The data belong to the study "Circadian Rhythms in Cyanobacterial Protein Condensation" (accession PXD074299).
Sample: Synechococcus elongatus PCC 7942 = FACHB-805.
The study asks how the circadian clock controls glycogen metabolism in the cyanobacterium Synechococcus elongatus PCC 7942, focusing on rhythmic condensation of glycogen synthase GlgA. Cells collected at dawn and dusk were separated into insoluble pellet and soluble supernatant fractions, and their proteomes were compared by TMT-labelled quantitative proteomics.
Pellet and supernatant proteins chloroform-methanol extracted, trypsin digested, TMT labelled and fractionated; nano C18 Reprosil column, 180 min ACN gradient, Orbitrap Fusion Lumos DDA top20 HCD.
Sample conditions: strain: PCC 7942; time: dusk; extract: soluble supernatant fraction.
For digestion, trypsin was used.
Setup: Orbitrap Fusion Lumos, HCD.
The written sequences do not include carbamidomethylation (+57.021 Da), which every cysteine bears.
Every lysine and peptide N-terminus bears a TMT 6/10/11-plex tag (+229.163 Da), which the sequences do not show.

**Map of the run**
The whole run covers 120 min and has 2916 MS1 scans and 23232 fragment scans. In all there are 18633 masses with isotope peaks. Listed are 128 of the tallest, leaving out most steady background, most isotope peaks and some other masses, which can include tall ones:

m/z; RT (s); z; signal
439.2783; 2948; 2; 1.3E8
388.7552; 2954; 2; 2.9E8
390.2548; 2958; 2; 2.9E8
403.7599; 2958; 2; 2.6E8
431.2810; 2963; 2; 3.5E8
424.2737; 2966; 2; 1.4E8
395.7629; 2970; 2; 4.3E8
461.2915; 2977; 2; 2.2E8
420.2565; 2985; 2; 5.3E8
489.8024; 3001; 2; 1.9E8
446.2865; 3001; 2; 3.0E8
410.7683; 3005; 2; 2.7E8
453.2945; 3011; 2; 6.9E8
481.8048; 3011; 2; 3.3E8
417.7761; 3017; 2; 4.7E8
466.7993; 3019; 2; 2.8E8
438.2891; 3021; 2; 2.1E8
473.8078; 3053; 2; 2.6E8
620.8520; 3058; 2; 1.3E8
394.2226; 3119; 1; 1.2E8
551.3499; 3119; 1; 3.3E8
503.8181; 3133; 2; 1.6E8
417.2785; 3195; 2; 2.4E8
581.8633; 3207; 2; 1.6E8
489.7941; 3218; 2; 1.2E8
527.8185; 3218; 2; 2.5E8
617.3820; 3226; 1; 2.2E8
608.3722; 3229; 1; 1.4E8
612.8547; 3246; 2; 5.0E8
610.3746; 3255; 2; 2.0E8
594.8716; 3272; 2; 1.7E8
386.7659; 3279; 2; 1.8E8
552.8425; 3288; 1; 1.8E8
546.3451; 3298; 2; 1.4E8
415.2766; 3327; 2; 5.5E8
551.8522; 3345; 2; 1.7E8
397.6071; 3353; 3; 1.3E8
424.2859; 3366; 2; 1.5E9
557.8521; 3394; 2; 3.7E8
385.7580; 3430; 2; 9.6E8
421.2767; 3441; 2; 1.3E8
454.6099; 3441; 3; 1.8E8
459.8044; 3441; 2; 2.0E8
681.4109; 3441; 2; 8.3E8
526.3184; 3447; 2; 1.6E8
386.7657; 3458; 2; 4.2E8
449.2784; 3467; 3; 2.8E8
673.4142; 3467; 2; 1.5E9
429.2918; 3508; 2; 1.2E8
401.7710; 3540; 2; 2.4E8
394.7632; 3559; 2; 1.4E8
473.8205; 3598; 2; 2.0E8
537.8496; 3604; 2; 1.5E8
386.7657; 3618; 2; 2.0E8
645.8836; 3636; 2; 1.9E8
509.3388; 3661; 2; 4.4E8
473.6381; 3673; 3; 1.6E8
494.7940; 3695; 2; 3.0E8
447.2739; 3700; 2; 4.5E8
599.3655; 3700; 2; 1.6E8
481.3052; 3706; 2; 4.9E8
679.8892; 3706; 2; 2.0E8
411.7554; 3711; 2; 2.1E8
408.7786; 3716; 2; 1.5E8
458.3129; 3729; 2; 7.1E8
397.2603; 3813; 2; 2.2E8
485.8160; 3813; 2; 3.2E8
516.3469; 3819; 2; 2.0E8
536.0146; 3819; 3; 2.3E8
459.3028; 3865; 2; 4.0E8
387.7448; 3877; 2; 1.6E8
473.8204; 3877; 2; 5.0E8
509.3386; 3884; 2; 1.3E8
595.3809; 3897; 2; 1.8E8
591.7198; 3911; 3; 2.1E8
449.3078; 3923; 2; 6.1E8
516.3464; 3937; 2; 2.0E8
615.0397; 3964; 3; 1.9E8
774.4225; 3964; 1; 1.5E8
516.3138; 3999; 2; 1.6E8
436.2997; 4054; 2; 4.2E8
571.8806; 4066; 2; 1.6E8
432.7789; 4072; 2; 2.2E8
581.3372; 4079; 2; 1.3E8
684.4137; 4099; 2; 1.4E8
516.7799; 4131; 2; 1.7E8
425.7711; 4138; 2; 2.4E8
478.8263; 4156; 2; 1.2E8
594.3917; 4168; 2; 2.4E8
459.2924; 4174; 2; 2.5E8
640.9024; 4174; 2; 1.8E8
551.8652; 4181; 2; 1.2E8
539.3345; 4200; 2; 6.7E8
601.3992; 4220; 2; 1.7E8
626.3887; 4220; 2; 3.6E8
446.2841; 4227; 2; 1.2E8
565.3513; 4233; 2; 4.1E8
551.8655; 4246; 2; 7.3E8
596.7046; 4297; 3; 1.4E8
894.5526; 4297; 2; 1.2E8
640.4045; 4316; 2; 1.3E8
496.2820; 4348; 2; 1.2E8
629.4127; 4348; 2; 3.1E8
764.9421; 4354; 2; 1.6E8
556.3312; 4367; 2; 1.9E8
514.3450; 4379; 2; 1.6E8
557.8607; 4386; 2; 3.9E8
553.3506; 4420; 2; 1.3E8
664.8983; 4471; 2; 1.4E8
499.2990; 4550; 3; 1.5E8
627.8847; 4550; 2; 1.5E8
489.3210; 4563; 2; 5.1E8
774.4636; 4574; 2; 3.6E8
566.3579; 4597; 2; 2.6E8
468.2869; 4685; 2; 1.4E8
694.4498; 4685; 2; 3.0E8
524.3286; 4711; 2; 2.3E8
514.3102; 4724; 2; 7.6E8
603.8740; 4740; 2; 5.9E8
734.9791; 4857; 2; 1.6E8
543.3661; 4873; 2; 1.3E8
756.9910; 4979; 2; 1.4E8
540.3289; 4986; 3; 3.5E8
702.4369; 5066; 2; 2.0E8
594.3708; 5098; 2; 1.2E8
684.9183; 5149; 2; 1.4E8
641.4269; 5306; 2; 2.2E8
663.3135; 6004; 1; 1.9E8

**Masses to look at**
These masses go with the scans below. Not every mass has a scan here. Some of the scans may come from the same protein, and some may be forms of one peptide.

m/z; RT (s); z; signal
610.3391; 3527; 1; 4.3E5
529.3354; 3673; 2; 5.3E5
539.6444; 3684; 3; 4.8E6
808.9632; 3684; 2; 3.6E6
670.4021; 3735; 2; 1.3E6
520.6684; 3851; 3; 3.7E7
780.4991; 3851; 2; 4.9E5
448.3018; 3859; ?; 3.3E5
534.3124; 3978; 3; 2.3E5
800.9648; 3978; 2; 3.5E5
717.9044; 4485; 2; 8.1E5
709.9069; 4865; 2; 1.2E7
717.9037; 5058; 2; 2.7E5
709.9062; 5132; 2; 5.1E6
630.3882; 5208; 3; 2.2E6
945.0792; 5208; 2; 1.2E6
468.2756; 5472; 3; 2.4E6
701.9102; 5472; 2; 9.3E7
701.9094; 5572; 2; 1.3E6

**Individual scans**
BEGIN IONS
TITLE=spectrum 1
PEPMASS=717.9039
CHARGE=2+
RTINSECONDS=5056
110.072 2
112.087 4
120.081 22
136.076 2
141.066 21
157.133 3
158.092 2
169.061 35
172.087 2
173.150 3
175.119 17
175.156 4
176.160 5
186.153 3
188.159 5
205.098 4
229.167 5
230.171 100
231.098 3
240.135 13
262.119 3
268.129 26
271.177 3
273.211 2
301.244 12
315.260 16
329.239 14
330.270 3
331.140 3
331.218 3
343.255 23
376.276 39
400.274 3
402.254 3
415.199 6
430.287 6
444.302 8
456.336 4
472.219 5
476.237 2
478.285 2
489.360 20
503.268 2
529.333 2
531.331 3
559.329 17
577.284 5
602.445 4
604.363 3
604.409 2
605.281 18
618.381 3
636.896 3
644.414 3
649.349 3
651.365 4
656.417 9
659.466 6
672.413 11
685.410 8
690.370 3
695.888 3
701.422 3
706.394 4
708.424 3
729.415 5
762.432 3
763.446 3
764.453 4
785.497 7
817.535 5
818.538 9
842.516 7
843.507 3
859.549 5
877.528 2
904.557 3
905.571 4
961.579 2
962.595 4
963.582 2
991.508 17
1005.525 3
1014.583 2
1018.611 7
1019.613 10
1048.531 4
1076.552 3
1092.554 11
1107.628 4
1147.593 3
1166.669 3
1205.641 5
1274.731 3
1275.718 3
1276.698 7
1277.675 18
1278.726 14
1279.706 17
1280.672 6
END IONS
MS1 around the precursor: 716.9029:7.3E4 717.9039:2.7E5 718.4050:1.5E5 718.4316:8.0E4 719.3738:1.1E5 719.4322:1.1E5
Candidates, best first:
- ITPGM[+15.9949]LM[+15.9949]AALR (prob. 0.75)
- ITP[+15.9949]GMLM[+15.9949]AALR (prob. 0.10)
- ITP[+15.9949]GM[+15.9949]LMAALR (prob. 0.05)
Positional isomers that this scan does not fully resolve.
Fragment ions (top candidate): 230.17 cleaved tag | 343.26 b1 | 991.51 y9 | 175.12 y1 | 315.26 a1 | 1092.55 y10 | 444.30 b2 | 430.29 y4 | 112.09 immonium R-NH3 | 1005.53 b7 | 271.18 y2-NH3 | 1076.55 b8 | 1147.59 b9 | 158.09 y1-NH3

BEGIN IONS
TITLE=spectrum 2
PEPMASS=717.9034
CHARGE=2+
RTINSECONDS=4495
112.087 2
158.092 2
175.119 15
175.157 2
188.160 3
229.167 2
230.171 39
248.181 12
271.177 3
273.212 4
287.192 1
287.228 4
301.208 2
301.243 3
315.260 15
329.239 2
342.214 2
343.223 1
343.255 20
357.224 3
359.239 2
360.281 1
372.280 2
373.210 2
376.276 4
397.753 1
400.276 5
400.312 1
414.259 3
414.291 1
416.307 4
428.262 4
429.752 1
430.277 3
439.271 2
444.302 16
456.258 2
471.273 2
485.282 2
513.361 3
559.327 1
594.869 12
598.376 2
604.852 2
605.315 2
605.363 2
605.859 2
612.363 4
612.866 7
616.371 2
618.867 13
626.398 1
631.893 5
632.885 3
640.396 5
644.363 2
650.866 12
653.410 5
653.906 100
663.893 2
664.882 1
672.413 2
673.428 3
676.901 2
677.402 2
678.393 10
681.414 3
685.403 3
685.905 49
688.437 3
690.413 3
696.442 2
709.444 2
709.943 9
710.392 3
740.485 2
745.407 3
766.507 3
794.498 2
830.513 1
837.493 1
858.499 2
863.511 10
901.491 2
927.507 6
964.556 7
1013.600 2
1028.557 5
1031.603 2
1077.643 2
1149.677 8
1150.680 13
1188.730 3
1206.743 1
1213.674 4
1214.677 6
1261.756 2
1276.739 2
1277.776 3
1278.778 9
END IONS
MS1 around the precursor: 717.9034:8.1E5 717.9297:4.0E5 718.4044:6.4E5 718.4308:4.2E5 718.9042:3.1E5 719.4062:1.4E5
Candidates, best first:
- ITPGM[+15.9949]LM[+15.9949]AALR (prob. 0.98)
Fragment ions: 685.91 precursor-CH4SO^2 | 230.17 cleaved tag | 343.26 b1 | 444.30 b2 | 175.12 y1 | 315.26 a1 | 927.51 y9-CH4SO | 1028.56 y10-CH4SO | 416.31 a2 | 681.41 b5-CH4SO | 745.41 b5 | 271.18 y2-NH3 | 513.36 a3 | 430.28 y4 | 158.09 y1-NH3 | 794.50 b6-CH4SO | 598.38 b4 | 112.09 immonium R-NH3 | 342.21 y3-NH3 | 359.24 y3 | 858.50 b6 | 626.40 y6-CH4SO

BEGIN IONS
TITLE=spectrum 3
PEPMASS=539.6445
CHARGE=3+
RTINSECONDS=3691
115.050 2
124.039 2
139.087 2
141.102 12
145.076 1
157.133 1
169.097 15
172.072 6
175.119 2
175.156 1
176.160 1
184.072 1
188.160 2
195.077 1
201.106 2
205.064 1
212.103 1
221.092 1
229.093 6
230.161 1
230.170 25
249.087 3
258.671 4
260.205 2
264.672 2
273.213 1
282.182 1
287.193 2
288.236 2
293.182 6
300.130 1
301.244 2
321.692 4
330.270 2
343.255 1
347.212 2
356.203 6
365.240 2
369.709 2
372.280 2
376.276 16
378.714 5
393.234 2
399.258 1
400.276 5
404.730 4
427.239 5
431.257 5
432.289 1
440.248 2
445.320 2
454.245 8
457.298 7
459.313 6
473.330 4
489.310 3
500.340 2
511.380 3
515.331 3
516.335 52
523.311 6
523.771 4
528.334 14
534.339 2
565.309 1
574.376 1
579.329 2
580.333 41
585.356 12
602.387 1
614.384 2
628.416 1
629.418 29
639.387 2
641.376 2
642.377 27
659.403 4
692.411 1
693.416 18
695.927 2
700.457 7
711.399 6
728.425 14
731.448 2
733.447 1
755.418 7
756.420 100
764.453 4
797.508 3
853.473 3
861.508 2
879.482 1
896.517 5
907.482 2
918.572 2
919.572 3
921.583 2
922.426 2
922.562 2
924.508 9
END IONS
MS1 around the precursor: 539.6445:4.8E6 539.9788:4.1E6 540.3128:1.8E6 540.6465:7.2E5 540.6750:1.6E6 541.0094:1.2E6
Candidates, best first:
- GLGAGGNPAIGM[+15.9949]K (prob. 0.99)
Fragment ions: 756.42 b7 | 516.34 y3-CH4SO | 580.33 y3 | 629.42 y4-CH4SO | 642.38 b6 | 230.17 cleaved tag | 693.42 y4 | 376.28 y1 | 169.10 internal PA | 728.43 a7 | 528.33 b4 | 141.10 internal PA-CO | 585.36 b5 | 924.51 b9 | 457.30 b3 | 700.46 y5-CH4SO | 523.31 y2 | 229.09 internal GGN | 172.07 internal GN | 459.31 y2-CH4SO | 400.28 b2 | 431.26 y6^2 | 896.52 a9 | 764.45 y5 | 853.47 b8 | 797.51 y6-CH4SO | 614.38 a6 | 372.28 a2 | 907.48 b9-NH3 | 500.34 a4 | 287.19 b1 | 115.05 internal GG | 861.51 y6 | 347.21 y4^2 | 399.26 y6-CH4SO^2 | 212.10 internal NP | 205.06 internal GM[+15.9949] | 282.18 internal PAI | 300.13 internal AGGN

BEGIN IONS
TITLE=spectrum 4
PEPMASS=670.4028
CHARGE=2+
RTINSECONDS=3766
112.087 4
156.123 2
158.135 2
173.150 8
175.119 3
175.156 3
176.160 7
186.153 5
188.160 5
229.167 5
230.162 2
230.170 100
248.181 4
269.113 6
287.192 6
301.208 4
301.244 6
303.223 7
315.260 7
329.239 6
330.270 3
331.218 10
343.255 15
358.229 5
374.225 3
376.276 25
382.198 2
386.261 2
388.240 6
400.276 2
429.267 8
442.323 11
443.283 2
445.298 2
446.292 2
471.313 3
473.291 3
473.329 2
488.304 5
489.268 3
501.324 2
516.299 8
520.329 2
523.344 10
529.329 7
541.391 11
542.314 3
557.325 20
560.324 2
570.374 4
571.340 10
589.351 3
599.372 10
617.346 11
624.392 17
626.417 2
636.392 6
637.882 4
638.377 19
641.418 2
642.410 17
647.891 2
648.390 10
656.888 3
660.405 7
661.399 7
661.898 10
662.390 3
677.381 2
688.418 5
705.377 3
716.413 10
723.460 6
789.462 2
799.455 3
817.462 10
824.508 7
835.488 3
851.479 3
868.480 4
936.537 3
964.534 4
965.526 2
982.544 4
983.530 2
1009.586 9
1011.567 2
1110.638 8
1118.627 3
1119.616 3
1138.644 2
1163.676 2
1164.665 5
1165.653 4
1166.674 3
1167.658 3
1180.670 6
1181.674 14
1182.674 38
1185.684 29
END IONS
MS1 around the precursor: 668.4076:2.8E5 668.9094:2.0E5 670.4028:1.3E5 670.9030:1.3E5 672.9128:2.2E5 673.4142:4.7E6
Candidates, best first:
- TGQTVTFK (prob. 0.99)
Fragment ions: 230.17 cleaved tag | 376.28 y1 | 624.39 y3 | 617.35 b4 | 523.34 y2 | 661.90 precursor-H2O^2 iso1 | 331.22 b1 | 716.41 b5 | 817.46 b6 | 1009.59 y7 | 516.30 b3 | 824.51 y5 | 303.22 a1 | 661.40 precursor-H2O^2 | 388.24 b2 | 723.46 y4 | 488.30 a3 | 688.42 a5 | 964.53 b7 | 662.39 precursor-H2O^2 iso2 | 589.35 a4 | 936.54 a7 | 799.46 b6-H2O | 965.53 b7 iso1 | 789.46 a6

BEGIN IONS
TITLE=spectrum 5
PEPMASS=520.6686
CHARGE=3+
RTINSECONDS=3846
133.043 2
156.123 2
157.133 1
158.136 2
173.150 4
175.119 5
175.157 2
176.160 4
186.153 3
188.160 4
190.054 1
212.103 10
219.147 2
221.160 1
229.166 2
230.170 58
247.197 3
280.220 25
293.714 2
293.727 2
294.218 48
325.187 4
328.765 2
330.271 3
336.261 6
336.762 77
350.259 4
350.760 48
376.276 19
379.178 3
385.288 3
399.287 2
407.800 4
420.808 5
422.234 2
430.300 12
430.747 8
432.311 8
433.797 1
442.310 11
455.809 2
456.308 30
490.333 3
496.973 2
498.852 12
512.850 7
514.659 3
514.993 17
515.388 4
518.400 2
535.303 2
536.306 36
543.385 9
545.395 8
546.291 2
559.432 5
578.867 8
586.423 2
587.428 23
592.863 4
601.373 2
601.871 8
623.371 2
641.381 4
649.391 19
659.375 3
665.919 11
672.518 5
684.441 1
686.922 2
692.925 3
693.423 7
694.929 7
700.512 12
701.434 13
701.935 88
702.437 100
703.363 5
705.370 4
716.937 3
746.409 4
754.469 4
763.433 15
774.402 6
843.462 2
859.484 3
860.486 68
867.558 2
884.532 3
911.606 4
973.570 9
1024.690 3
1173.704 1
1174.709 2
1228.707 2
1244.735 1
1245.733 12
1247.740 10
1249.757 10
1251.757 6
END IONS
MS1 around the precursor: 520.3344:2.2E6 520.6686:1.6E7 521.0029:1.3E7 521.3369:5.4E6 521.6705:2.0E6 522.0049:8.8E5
Candidates, best first:
- KIPNLCK (prob. 0.99)
Fragment ions: 860.49 y5 | 230.17 cleaved tag | 294.22 b1^2 | 350.76 b2^2 | 536.31 y2 | 456.31 b4^2 | 587.43 b1 | 376.28 y1 | 649.39 y3 | 514.99 precursor-NH3^3 | 763.43 y4 | 700.51 b2 | 973.57 y6 | 430.75 y5^2 | 512.85 b5^2 | 672.52 a2 | 559.43 a1 | 911.61 b4 | 325.19 internal IPN | 746.41 y4-NH3 | 592.86 b6^2 | 514.66 precursor-H2O^3 | 1024.69 b5 | 399.29 b3^2 | 422.23 y5-NH3^2 | 133.04 immonium C(cam) | 843.46 y5-NH3

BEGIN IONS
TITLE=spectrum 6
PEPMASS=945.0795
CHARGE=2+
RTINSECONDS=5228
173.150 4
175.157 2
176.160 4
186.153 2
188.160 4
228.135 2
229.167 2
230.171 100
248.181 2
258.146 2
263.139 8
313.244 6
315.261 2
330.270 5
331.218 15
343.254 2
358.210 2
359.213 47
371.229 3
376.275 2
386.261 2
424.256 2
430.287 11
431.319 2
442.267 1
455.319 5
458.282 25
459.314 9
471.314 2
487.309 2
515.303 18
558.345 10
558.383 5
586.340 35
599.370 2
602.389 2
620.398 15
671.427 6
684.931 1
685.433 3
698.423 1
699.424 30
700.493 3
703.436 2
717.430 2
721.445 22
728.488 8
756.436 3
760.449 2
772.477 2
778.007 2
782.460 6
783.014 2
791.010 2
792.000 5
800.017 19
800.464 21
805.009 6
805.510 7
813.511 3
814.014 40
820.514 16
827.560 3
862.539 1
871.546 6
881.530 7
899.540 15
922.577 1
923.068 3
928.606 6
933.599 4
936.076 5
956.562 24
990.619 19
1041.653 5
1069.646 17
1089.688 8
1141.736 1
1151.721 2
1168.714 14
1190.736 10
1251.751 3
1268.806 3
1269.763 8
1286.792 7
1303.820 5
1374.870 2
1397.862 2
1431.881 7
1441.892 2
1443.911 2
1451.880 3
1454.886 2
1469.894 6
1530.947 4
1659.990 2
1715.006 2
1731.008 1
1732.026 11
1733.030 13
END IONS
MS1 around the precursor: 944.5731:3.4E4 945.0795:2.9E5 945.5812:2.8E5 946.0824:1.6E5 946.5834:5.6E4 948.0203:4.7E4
Candidates, best first:
- EVGALTVGIVTKPF (prob. 0.99)
Fragment ions: 230.17 cleaved tag | 359.21 b1 | 814.01 b12^2 | 586.34 b4 | 699.42 b5 | 458.28 b2 | 956.56 b8 | 721.45 y4 | 990.62 y7 | 515.30 b3 | 1069.65 b9 | 820.51 y5 | 899.54 b7 | 331.22 a1 | 620.40 y3 | 1168.71 b10 | 430.29 a2 | 1190.74 y9 | 558.35 a4 | 459.31 internal TK | 263.14 y2 | 1269.76 b11 | 1089.69 y8 | 805.51 b12-H2O^2 iso1 | 1286.79 y10-NH3 | 881.53 b7-H2O | 1431.88 y12 | 805.01 b12-H2O^2 | 871.55 a7 | 671.43 a5 | 782.46 b6-H2O | 1041.65 a9 | 455.32 internal KP | 558.38 internal VTK | 936.08 precursor-H2O^2 | 1303.82 y10 | 933.60 y6 | 1530.95 y13 | 1251.75 b11-H2O | 371.23 internal LTVG | 487.31 a3 | 602.39 y3-H2O | 258.15 internal TVG | 703.44 y4-H2O | 228.14 internal VGA | 431.32 internal TK-CO | 862.54 b13^2

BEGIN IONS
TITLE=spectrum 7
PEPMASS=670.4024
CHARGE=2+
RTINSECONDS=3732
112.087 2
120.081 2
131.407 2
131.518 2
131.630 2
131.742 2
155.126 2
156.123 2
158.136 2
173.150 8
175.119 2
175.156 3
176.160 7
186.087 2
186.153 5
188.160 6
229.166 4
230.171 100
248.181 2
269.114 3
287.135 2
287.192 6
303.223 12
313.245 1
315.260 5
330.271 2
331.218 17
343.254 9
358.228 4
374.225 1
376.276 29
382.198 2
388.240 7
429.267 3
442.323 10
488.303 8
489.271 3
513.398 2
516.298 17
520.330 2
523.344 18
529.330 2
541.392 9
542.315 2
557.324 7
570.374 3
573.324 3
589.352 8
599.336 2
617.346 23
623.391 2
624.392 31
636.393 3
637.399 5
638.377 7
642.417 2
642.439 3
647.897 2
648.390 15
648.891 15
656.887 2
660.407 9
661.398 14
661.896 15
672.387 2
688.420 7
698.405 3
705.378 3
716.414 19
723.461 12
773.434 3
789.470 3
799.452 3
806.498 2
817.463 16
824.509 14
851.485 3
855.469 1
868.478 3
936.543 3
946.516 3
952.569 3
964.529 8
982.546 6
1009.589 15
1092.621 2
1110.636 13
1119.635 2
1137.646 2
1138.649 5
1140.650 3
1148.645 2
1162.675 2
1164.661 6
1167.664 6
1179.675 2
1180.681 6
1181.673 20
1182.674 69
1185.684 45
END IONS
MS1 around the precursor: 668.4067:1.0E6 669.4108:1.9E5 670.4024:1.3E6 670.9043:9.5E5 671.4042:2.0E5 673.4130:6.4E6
Same precursor as scan 4. Shared peaks include that scan's b6, b7, y1, y2, y3, y4, y5 and y7.
Candidates, best first:
- TGQTVTFK (prob. 0.99)
Fragment ions: 230.17 cleaved tag | 624.39 y3 | 376.28 y1 | 617.35 b4 | 716.41 b5 | 523.34 y2 | 331.22 b1 | 516.30 b3 | 817.46 b6 | 1009.59 y7 | 661.90 precursor-NH3^2 | 661.40 precursor-H2O^2 | 824.51 y5 | 303.22 a1 | 723.46 y4 | 488.30 a3 | 964.53 b7 | 589.35 a4 | 388.24 b2 | 688.42 a5 | 698.41 b5-H2O | 952.57 y6 | 789.47 a6 | 936.54 a7 | 946.52 b7-H2O | 799.45 b6-H2O | 287.14 internal GQT | 120.08 immonium F | 599.34 b4-H2O | 806.50 y5-H2O

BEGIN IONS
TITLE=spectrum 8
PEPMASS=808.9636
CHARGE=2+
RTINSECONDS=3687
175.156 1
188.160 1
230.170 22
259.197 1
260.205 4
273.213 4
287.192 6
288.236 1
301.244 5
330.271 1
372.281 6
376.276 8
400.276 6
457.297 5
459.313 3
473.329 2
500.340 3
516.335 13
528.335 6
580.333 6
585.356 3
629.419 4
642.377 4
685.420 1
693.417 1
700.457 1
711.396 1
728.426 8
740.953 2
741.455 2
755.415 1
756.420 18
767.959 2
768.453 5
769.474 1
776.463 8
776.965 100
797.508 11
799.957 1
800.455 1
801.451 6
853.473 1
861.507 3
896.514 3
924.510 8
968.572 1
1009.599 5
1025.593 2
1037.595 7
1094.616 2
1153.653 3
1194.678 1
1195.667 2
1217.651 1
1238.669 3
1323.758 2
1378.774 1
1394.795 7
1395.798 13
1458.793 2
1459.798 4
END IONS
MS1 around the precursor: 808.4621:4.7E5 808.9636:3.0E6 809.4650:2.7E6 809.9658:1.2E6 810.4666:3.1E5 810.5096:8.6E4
Same neutral mass as scan 3, at another charge and at about the same time. Shared peaks include that scan's b6, b7, b8, b9, y1, y3, y4 and y6.
Candidates, best first:
- GLGAGGNPAIGM[+15.9949]K (prob. 0.99)
Fragment ions: 776.97 precursor-CH4SO^2 | 230.17 cleaved tag | 756.42 b7 | 516.34 y3-CH4SO | 797.51 y6-CH4SO | 728.43 a7 | 924.51 b9 | 376.28 y1 | 1037.60 b10 | 287.19 b1 | 400.28 b2 | 372.28 a2 | 528.34 b4 | 580.33 y3 | 1009.60 a10 | 457.30 b3 | 642.38 b6 | 629.42 y4-CH4SO | 861.51 y6 | 1153.65 y11-CH4SO | 585.36 b5 | 459.31 y2-CH4SO | 500.34 a4 | 896.51 a9 | 1025.59 y9-CH4SO | 1094.62 b11 | 700.46 y5-CH4SO | 693.42 y4 | 800.46 precursor-NH3^2 | 853.47 b8 | 259.20 a1 | 968.57 y8-CH4SO | 1217.65 y11 | 799.96 precursor-H2O^2

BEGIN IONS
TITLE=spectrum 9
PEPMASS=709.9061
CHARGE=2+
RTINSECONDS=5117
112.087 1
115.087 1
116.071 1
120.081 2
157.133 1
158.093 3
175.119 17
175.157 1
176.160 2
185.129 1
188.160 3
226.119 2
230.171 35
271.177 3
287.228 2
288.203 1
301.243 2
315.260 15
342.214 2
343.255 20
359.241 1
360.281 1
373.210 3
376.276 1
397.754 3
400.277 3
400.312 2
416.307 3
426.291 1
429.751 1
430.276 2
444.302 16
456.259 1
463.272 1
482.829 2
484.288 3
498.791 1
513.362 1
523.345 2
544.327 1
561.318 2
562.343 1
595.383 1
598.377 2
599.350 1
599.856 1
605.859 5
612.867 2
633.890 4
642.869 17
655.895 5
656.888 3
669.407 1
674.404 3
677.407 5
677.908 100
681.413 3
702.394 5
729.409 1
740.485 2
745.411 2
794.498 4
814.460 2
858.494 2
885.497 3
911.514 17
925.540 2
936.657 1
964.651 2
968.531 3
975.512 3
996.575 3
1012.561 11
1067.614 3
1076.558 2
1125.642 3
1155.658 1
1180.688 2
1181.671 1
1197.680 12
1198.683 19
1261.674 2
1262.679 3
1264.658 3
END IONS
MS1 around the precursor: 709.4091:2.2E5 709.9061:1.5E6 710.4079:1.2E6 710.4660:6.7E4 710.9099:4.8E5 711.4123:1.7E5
Relative to scan 2, the neutral mass is about 15.99 Da lighter. Shared peaks include scan 2's b1, b2, b4, b5, b6, y1, y3 and y4.
Candidates, best first:
- ITPGM[+15.9949]LMAALR (prob. 0.98)
Fragment ions: 677.91 precursor-CH4SO^2 | 230.17 cleaved tag | 343.26 b1 | 175.12 y1 | 911.51 y9-CH4SO | 444.30 b2 | 315.26 a1 | 1012.56 y10-CH4SO | 794.50 b6-CH4SO | 271.18 y2-NH3 | 681.41 b5-CH4SO | 1067.61 b9-CH4SO | 674.40 y6 | 416.31 a2 | 996.58 b8-CH4SO | 975.51 y9 | 158.09 y1-NH3 | 925.54 b7-CH4SO | 598.38 b4 | 745.41 b5 | 1180.69 b10-CH4SO | 523.35 b3-H2O | 342.21 y3-NH3 | 858.49 b6 | 561.32 y5 | 430.28 y4 | 1076.56 y10 | 814.46 y8-CH4SO | 112.09 immonium R-NH3 | 288.20 y2 | 1181.67 b10-CH4SO iso1 | 513.36 a3 | 359.24 y3 | 426.29 b2-H2O

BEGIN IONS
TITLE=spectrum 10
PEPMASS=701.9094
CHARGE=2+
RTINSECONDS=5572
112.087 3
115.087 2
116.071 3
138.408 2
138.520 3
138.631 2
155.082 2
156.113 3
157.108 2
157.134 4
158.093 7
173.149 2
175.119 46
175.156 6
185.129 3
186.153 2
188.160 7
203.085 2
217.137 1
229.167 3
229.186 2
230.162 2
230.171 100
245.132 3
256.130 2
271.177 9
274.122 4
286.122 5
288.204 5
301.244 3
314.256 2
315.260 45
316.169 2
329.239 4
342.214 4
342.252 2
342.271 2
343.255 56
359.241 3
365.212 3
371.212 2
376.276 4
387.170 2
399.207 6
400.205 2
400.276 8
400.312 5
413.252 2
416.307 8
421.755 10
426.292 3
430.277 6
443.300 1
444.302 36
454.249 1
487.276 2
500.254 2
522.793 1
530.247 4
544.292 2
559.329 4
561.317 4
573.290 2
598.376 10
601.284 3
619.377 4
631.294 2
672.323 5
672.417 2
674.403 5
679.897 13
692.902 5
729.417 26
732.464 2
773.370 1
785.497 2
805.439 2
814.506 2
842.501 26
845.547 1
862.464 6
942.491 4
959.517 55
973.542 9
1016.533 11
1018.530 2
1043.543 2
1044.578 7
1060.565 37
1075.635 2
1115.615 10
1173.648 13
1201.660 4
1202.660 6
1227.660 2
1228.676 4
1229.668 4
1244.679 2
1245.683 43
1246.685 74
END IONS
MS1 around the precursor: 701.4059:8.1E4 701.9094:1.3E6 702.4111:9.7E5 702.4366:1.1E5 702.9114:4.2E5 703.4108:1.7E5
Relative to scan 9, this peptide measures about 15.99 Da lighter. Recurring here: that scan's b2, b4, y1, y2, y3, y4, y5 and y6. Shifted by that mass: that scan's b5 to 729.42, b6 to 842.50, y9 to 959.52, y10 to 1060.57.
Candidates, best first:
- ITPGMLMAALR (prob. 0.99)
Fragment ions: 230.17 cleaved tag | 343.26 b1 | 959.52 y9 | 175.12 y1 | 315.26 a1 | 1060.57 y10 | 444.30 b2 | 842.50 b6 | 729.42 b5 | 598.38 b4 | 1115.62 b9 | 271.18 y2-NH3 | 973.54 b7 | 416.31 a2 | 1044.58 b8 | 158.09 y1-NH3 | 399.21 internal PGML | 862.46 y8 | 430.28 y4 | 286.12 internal PGM | 692.90 precursor-H2O^2 | 674.40 y6 | 288.20 y2 | 342.21 y3-NH3 | 561.32 y5 | 157.13 internal AL-CO | 942.49 y9-NH3 | 530.25 internal PGMLM | 274.12 internal MAA | 185.13 internal AL | 601.28 internal PGMLMA | 426.29 b2-H2O | 359.24 y3 | 245.13 internal ML | 112.09 immonium R-NH3 | 157.11 y1-H2O | 155.08 internal PG | 413.25 y4-NH3 | 814.51 a6 | 805.44 y7 | 316.17 internal LMA | 203.09 internal MA | 256.13 internal TPG | 387.17 internal TPGM | 1043.54 y10-NH3 | 544.29 y5-NH3 | 400.21 internal PGML iso1 | 217.14 internal ML-CO

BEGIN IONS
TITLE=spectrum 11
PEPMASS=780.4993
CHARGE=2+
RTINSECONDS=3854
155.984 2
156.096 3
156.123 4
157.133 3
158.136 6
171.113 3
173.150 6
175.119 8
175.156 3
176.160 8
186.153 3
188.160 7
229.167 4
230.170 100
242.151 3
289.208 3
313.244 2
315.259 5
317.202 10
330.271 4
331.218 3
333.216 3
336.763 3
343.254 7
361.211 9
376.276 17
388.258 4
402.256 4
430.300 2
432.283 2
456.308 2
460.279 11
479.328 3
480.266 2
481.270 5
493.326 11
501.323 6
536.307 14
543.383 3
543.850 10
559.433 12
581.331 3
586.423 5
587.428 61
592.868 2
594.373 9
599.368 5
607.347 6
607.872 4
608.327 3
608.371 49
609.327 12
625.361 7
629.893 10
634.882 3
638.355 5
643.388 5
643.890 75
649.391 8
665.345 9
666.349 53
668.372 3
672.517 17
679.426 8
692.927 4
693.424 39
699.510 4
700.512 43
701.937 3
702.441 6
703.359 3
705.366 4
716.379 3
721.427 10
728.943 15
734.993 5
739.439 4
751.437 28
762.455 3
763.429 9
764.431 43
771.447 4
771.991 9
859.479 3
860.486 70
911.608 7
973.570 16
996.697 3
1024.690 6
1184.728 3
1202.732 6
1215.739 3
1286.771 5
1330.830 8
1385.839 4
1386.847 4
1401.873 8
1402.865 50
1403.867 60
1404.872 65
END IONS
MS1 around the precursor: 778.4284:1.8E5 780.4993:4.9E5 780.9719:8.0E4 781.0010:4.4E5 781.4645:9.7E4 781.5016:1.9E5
The same neutral mass as scan 5, at another charge and at about the same time. The peaks in common include that scan's b5, b6^2, y1, y2, y3, y4, y5 and y6.
Candidates, best first:
- KIPNLCK (prob. 0.99)
Fragment ions: 230.17 cleaved tag | 860.49 y5 | 587.43 b1 | 700.51 b2 | 672.52 a2 | 376.28 y1 | 973.57 y6 | 536.31 y2 | 559.43 a1 | 771.99 precursor-NH3^2 | 763.43 y4 | 649.39 y3 | 911.61 b4 | 1024.69 b5 | 1184.73 b6 | 996.70 a5 | 456.31 b4^2 | 592.87 b6^2

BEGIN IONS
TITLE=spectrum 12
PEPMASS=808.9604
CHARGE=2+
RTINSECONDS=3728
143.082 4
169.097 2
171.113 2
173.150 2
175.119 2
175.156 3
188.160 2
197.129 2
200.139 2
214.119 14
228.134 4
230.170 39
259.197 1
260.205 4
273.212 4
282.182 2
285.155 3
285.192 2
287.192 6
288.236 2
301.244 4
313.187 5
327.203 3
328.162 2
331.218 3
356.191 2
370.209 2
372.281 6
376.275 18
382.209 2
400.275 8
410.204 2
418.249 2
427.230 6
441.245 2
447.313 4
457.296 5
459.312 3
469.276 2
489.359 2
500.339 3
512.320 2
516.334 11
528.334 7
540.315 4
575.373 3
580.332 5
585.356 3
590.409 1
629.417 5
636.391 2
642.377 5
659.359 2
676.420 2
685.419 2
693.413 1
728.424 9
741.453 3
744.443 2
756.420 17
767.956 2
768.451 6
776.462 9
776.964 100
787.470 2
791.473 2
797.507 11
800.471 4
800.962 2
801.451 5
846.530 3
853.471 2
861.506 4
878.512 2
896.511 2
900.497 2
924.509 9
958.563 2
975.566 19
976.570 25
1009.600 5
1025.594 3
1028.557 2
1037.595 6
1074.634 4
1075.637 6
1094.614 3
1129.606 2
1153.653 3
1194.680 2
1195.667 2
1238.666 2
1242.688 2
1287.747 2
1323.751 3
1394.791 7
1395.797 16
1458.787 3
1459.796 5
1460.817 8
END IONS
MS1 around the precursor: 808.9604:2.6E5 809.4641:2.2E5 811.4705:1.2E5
The same neutral mass as scan 3, at another charge. The peaks in common include scan 3's b6, b7, b8, b9, y1, y3, y4 and y6.
Candidates, best first:
- GLGAGGNPAIGM[+15.9949]K (prob. 0.99)
Fragment ions: 776.96 precursor-CH4SO^2 | 230.17 cleaved tag | 376.28 y1 | 756.42 b7 | 797.51 y6-CH4SO | 516.33 y3-CH4SO | 728.42 a7 | 924.51 b9 | 400.28 b2 | 528.33 b4 | 1037.60 b10 | 287.19 b1 | 372.28 a2 | 629.42 y4-CH4SO | 1009.60 a10 | 580.33 y3 | 457.30 b3 | 642.38 b6 | 861.51 y6 | 500.34 a4 | 1025.59 y9-CH4SO | 1153.65 y11-CH4SO | 459.31 y2-CH4SO | 585.36 b5 | 1094.61 b11 | 896.51 a9 | 282.18 internal PAI | 853.47 b8 | 693.41 y4 | 259.20 a1

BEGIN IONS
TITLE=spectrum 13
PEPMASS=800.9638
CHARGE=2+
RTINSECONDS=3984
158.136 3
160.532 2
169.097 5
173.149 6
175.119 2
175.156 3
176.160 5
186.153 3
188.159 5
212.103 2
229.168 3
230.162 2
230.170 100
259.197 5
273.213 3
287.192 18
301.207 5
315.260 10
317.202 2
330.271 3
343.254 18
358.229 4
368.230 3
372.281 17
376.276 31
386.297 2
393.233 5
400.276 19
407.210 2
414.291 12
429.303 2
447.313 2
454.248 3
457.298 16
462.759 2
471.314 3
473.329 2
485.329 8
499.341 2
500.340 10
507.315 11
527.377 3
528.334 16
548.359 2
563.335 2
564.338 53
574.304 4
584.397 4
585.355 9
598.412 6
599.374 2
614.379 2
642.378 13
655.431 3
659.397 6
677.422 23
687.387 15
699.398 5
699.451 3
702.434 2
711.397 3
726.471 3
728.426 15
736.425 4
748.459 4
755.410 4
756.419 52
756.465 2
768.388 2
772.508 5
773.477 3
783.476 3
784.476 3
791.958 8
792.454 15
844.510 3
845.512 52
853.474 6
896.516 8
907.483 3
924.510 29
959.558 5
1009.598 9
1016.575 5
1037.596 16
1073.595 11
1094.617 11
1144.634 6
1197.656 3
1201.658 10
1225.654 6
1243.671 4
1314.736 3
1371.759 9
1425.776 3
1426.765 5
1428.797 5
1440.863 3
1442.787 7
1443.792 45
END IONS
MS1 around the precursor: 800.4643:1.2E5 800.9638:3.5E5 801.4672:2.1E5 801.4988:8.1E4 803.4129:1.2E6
Relative to scan 12, the neutral mass is about 15.99 Da lighter. Shared peaks include scan 12's b5, b6, b7, b8, b9, b10, b11 and y1. Moved by the same mass: scan 12's y3 to 564.34, y4 to 677.42, y6 to 845.51.
Candidates, best first:
- GLGAGGNPAIGMK (prob. 0.99)
Fragment ions: 230.17 cleaved tag | 564.34 y3 | 756.42 b7 | 845.51 y6 | 376.28 y1 | 924.51 b9 | 677.42 y4 | 400.28 b2 | 287.19 b1 | 372.28 a2 | 1037.60 b10 | 457.30 b3 | 528.33 b4 | 792.45 precursor-NH3^2 | 728.43 a7 | 642.38 b6 | 507.32 y2 | 1073.60 y9 | 1094.62 b11 | 1201.66 y11 | 500.34 a4 | 585.36 b5 | 1009.60 a10 | 896.52 a9 | 791.96 precursor-H2O^2 | 1225.65 b12 | 853.47 b8 | 1144.63 y10 | 1016.58 y8 | 259.20 a1 | 959.56 y7 | 169.10 internal PA | 748.46 y5 | 1197.66 a12 | 1314.74 y12 | 907.48 b9-NH3 | 429.30 a3 | 614.38 a6 | 212.10 internal NP

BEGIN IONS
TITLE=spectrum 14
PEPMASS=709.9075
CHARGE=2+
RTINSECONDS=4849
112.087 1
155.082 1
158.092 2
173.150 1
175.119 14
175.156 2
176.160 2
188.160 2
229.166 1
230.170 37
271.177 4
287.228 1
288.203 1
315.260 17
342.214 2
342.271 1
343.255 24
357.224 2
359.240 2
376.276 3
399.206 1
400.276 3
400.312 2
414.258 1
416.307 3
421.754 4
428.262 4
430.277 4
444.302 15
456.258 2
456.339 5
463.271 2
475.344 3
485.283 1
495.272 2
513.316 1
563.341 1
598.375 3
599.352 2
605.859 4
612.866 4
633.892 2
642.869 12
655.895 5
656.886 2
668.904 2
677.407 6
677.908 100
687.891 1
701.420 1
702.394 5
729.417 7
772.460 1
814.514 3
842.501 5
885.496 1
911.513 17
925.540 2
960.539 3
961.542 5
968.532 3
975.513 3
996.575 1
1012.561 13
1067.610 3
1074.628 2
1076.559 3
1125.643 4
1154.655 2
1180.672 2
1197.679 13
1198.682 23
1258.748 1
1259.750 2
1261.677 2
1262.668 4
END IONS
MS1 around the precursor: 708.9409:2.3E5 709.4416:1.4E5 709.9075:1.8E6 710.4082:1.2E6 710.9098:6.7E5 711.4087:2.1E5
Same precursor as scan 9, but 4 min earlier. A modification may sit on another residue here, which would move the fragments between the two sites. The peaks in common include that scan's b2, b4, y1, y2, y3, y4, y9 and y10.
Candidates, best first:
- ITPGMLM[+15.9949]AALR (prob. 0.99)
Fragment ions: 677.91 precursor-CH4SO^2 | 230.17 cleaved tag | 343.26 b1 | 911.51 y9-CH4SO | 315.26 a1 | 444.30 b2 | 175.12 y1 | 1012.56 y10-CH4SO | 729.42 b5 | 842.50 b6 | 430.28 y4 | 271.18 y2-NH3 | 598.38 b4 | 814.51 a6 | 975.51 y9 | 1067.61 b9-CH4SO | 416.31 a2 | 1076.56 y10 | 342.21 y3-NH3 | 925.54 b7-CH4SO | 158.09 y1-NH3 | 359.24 y3 | 996.58 b8-CH4SO | 701.42 a5 | 513.32 y5-CH4SO | 399.21 internal PGML | 288.20 y2 | 112.09 immonium R-NH3

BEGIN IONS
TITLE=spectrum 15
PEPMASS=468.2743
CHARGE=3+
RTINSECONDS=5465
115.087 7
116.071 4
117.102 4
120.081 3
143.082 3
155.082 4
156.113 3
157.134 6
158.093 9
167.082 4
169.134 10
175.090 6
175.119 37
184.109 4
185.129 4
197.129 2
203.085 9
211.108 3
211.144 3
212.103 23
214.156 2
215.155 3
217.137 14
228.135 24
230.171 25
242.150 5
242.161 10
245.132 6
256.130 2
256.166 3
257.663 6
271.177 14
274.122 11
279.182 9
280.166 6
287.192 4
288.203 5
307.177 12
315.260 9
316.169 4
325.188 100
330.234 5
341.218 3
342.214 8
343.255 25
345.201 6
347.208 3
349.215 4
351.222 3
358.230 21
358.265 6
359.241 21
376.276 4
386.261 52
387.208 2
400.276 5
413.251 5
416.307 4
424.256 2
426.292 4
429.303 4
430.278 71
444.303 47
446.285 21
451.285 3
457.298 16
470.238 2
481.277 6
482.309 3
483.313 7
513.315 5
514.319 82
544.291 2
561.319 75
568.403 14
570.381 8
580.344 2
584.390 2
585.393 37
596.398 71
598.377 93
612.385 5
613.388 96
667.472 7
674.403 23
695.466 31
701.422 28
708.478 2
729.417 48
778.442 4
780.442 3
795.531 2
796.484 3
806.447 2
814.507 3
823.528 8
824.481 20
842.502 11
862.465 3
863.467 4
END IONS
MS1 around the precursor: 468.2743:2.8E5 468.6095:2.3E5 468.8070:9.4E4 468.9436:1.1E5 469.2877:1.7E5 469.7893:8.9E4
The same neutral mass as scan 10, at another charge, but 2 min earlier. Shared peaks include that scan's b6, y1, y2, y3, y4, y5, y6 and y8.
Candidates, best first:
- ITPGMLMAALR (prob. 0.99)
Fragment ions: 598.38 b4 | 561.32 y5 | 430.28 y4 | 729.42 b5 | 444.30 b2 | 175.12 y1 | 701.42 a5 | 230.17 cleaved tag | 343.26 b1 | 674.40 y6 | 359.24 y3 | 271.18 y2-NH3 | 842.50 b6 | 274.12 internal MAA | 315.26 a1 | 158.09 y1-NH3 | 570.38 a4 | 342.21 y3-NH3 | 288.20 y2 | 413.25 y4-NH3 | 416.31 a2 | 426.29 b2-H2O | 316.17 internal LMA | 814.51 a6 | 256.17 internal AAL | 862.47 y8 | 544.29 y5-NH3 | 256.13 internal TPG | 387.21 internal LMAA

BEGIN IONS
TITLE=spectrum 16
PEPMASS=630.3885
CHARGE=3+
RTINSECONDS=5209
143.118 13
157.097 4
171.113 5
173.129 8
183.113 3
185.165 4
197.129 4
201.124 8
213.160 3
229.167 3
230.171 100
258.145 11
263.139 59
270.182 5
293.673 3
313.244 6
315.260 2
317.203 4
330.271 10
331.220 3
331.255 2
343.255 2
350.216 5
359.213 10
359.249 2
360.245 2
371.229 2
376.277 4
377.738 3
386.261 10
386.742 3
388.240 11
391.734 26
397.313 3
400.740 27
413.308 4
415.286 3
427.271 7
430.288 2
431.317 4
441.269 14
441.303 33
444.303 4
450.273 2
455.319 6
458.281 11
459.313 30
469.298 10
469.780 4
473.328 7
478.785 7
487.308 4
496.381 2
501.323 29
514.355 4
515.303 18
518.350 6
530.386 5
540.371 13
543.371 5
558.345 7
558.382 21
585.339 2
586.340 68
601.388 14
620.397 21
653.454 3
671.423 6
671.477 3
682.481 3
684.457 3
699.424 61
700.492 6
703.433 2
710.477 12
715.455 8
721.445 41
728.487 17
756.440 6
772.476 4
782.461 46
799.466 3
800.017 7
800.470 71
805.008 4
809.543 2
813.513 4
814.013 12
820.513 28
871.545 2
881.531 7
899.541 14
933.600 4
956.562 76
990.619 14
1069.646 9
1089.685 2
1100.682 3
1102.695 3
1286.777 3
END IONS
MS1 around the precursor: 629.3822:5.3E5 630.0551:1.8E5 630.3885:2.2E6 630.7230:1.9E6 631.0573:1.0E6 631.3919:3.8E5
Same neutral mass as scan 6, at another charge and at about the same time. Recurring here: that scan's b12^2, y2, y3, y4, y5, y6, y7 and y8.
Candidates, best first:
- EVGALTVGIVTKPF (prob. 0.99)
Fragment ions: 230.17 cleaved tag | 956.56 b8 | 800.47 b6 | 586.34 b4 | 699.42 b5 | 263.14 y2 | 782.46 b6-H2O | 721.45 y4 | 441.30 internal TK-H2O | 459.31 internal TK | 820.51 y5 | 558.38 internal VTK | 620.40 y3 | 515.30 b3 | 899.54 b7 | 990.62 y7 | 540.37 internal VTK-H2O | 143.12 internal GI-CO | 814.01 b12^2 | 258.15 internal TVG | 458.28 b2 | 359.21 b1 | 1069.65 b9 | 201.12 internal TV | 173.13 internal TV-CO | 558.35 a4 | 881.53 b7-H2O | 455.32 internal KP | 671.42 a5 | 171.11 internal GI | 270.18 internal VGI | 933.60 y6 | 772.48 a6 | 431.32 internal TK-CO | 487.31 a3 | 185.17 internal IV-CO | 157.10 internal VG | 805.01 b12-H2O^2 | 183.11 internal TV-H2O | 331.22 a1 | 213.16 internal IV | 371.23 internal LTVG | 871.55 a7 | 430.29 a2 | 703.43 y4-H2O | 1089.69 y8

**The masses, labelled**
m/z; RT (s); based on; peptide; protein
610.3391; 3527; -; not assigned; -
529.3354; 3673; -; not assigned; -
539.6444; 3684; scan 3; GLGAGGNPAIGM[+15.9949]K; ftsZ
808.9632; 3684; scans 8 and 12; GLGAGGNPAIGM[+15.9949]K; ftsZ
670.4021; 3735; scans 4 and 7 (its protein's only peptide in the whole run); TGQTVTFK; Thiosulphate-binding protein (Q31MK3) (rests on one peptide)
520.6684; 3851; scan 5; KIPNLCK; ilvD
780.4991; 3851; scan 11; KIPNLCK; ilvD
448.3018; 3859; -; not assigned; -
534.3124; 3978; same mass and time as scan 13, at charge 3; GLGAGGNPAIGMK; ftsZ
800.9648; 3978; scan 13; GLGAGGNPAIGMK; ftsZ
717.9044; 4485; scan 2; ITPGM[+15.9949]LM[+15.9949]AALR; ilvD
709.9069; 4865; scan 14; ITPGMLM[+15.9949]AALR; ilvD
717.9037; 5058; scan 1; ITPGM[+15.9949]LM[+15.9949]AALR (site uncertain); ilvD
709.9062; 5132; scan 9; ITPGM[+15.9949]LMAALR; ilvD
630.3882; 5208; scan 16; EVGALTVGIVTKPF; ftsZ
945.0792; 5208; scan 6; EVGALTVGIVTKPF; ftsZ
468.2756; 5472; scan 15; ITPGMLMAALR; ilvD
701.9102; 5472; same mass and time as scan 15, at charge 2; ITPGMLMAALR; ilvD
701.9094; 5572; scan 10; ITPGMLMAALR; ilvD

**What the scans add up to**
- Scans 1, 2, 5, 9, 10, 11, 14 and 15: 2 peptides of Dihydroxy-acid dehydratase (ilvD, Q31QL1). These scans cover residues 125-135 and 307-313 of its 619 residues.
- Scans 3, 6, 8, 12, 13 and 16: 2 peptides of Cell division protein FtsZ (ftsZ, O85785). These scans cover residues 94-106 and 149-162 of its 393 residues.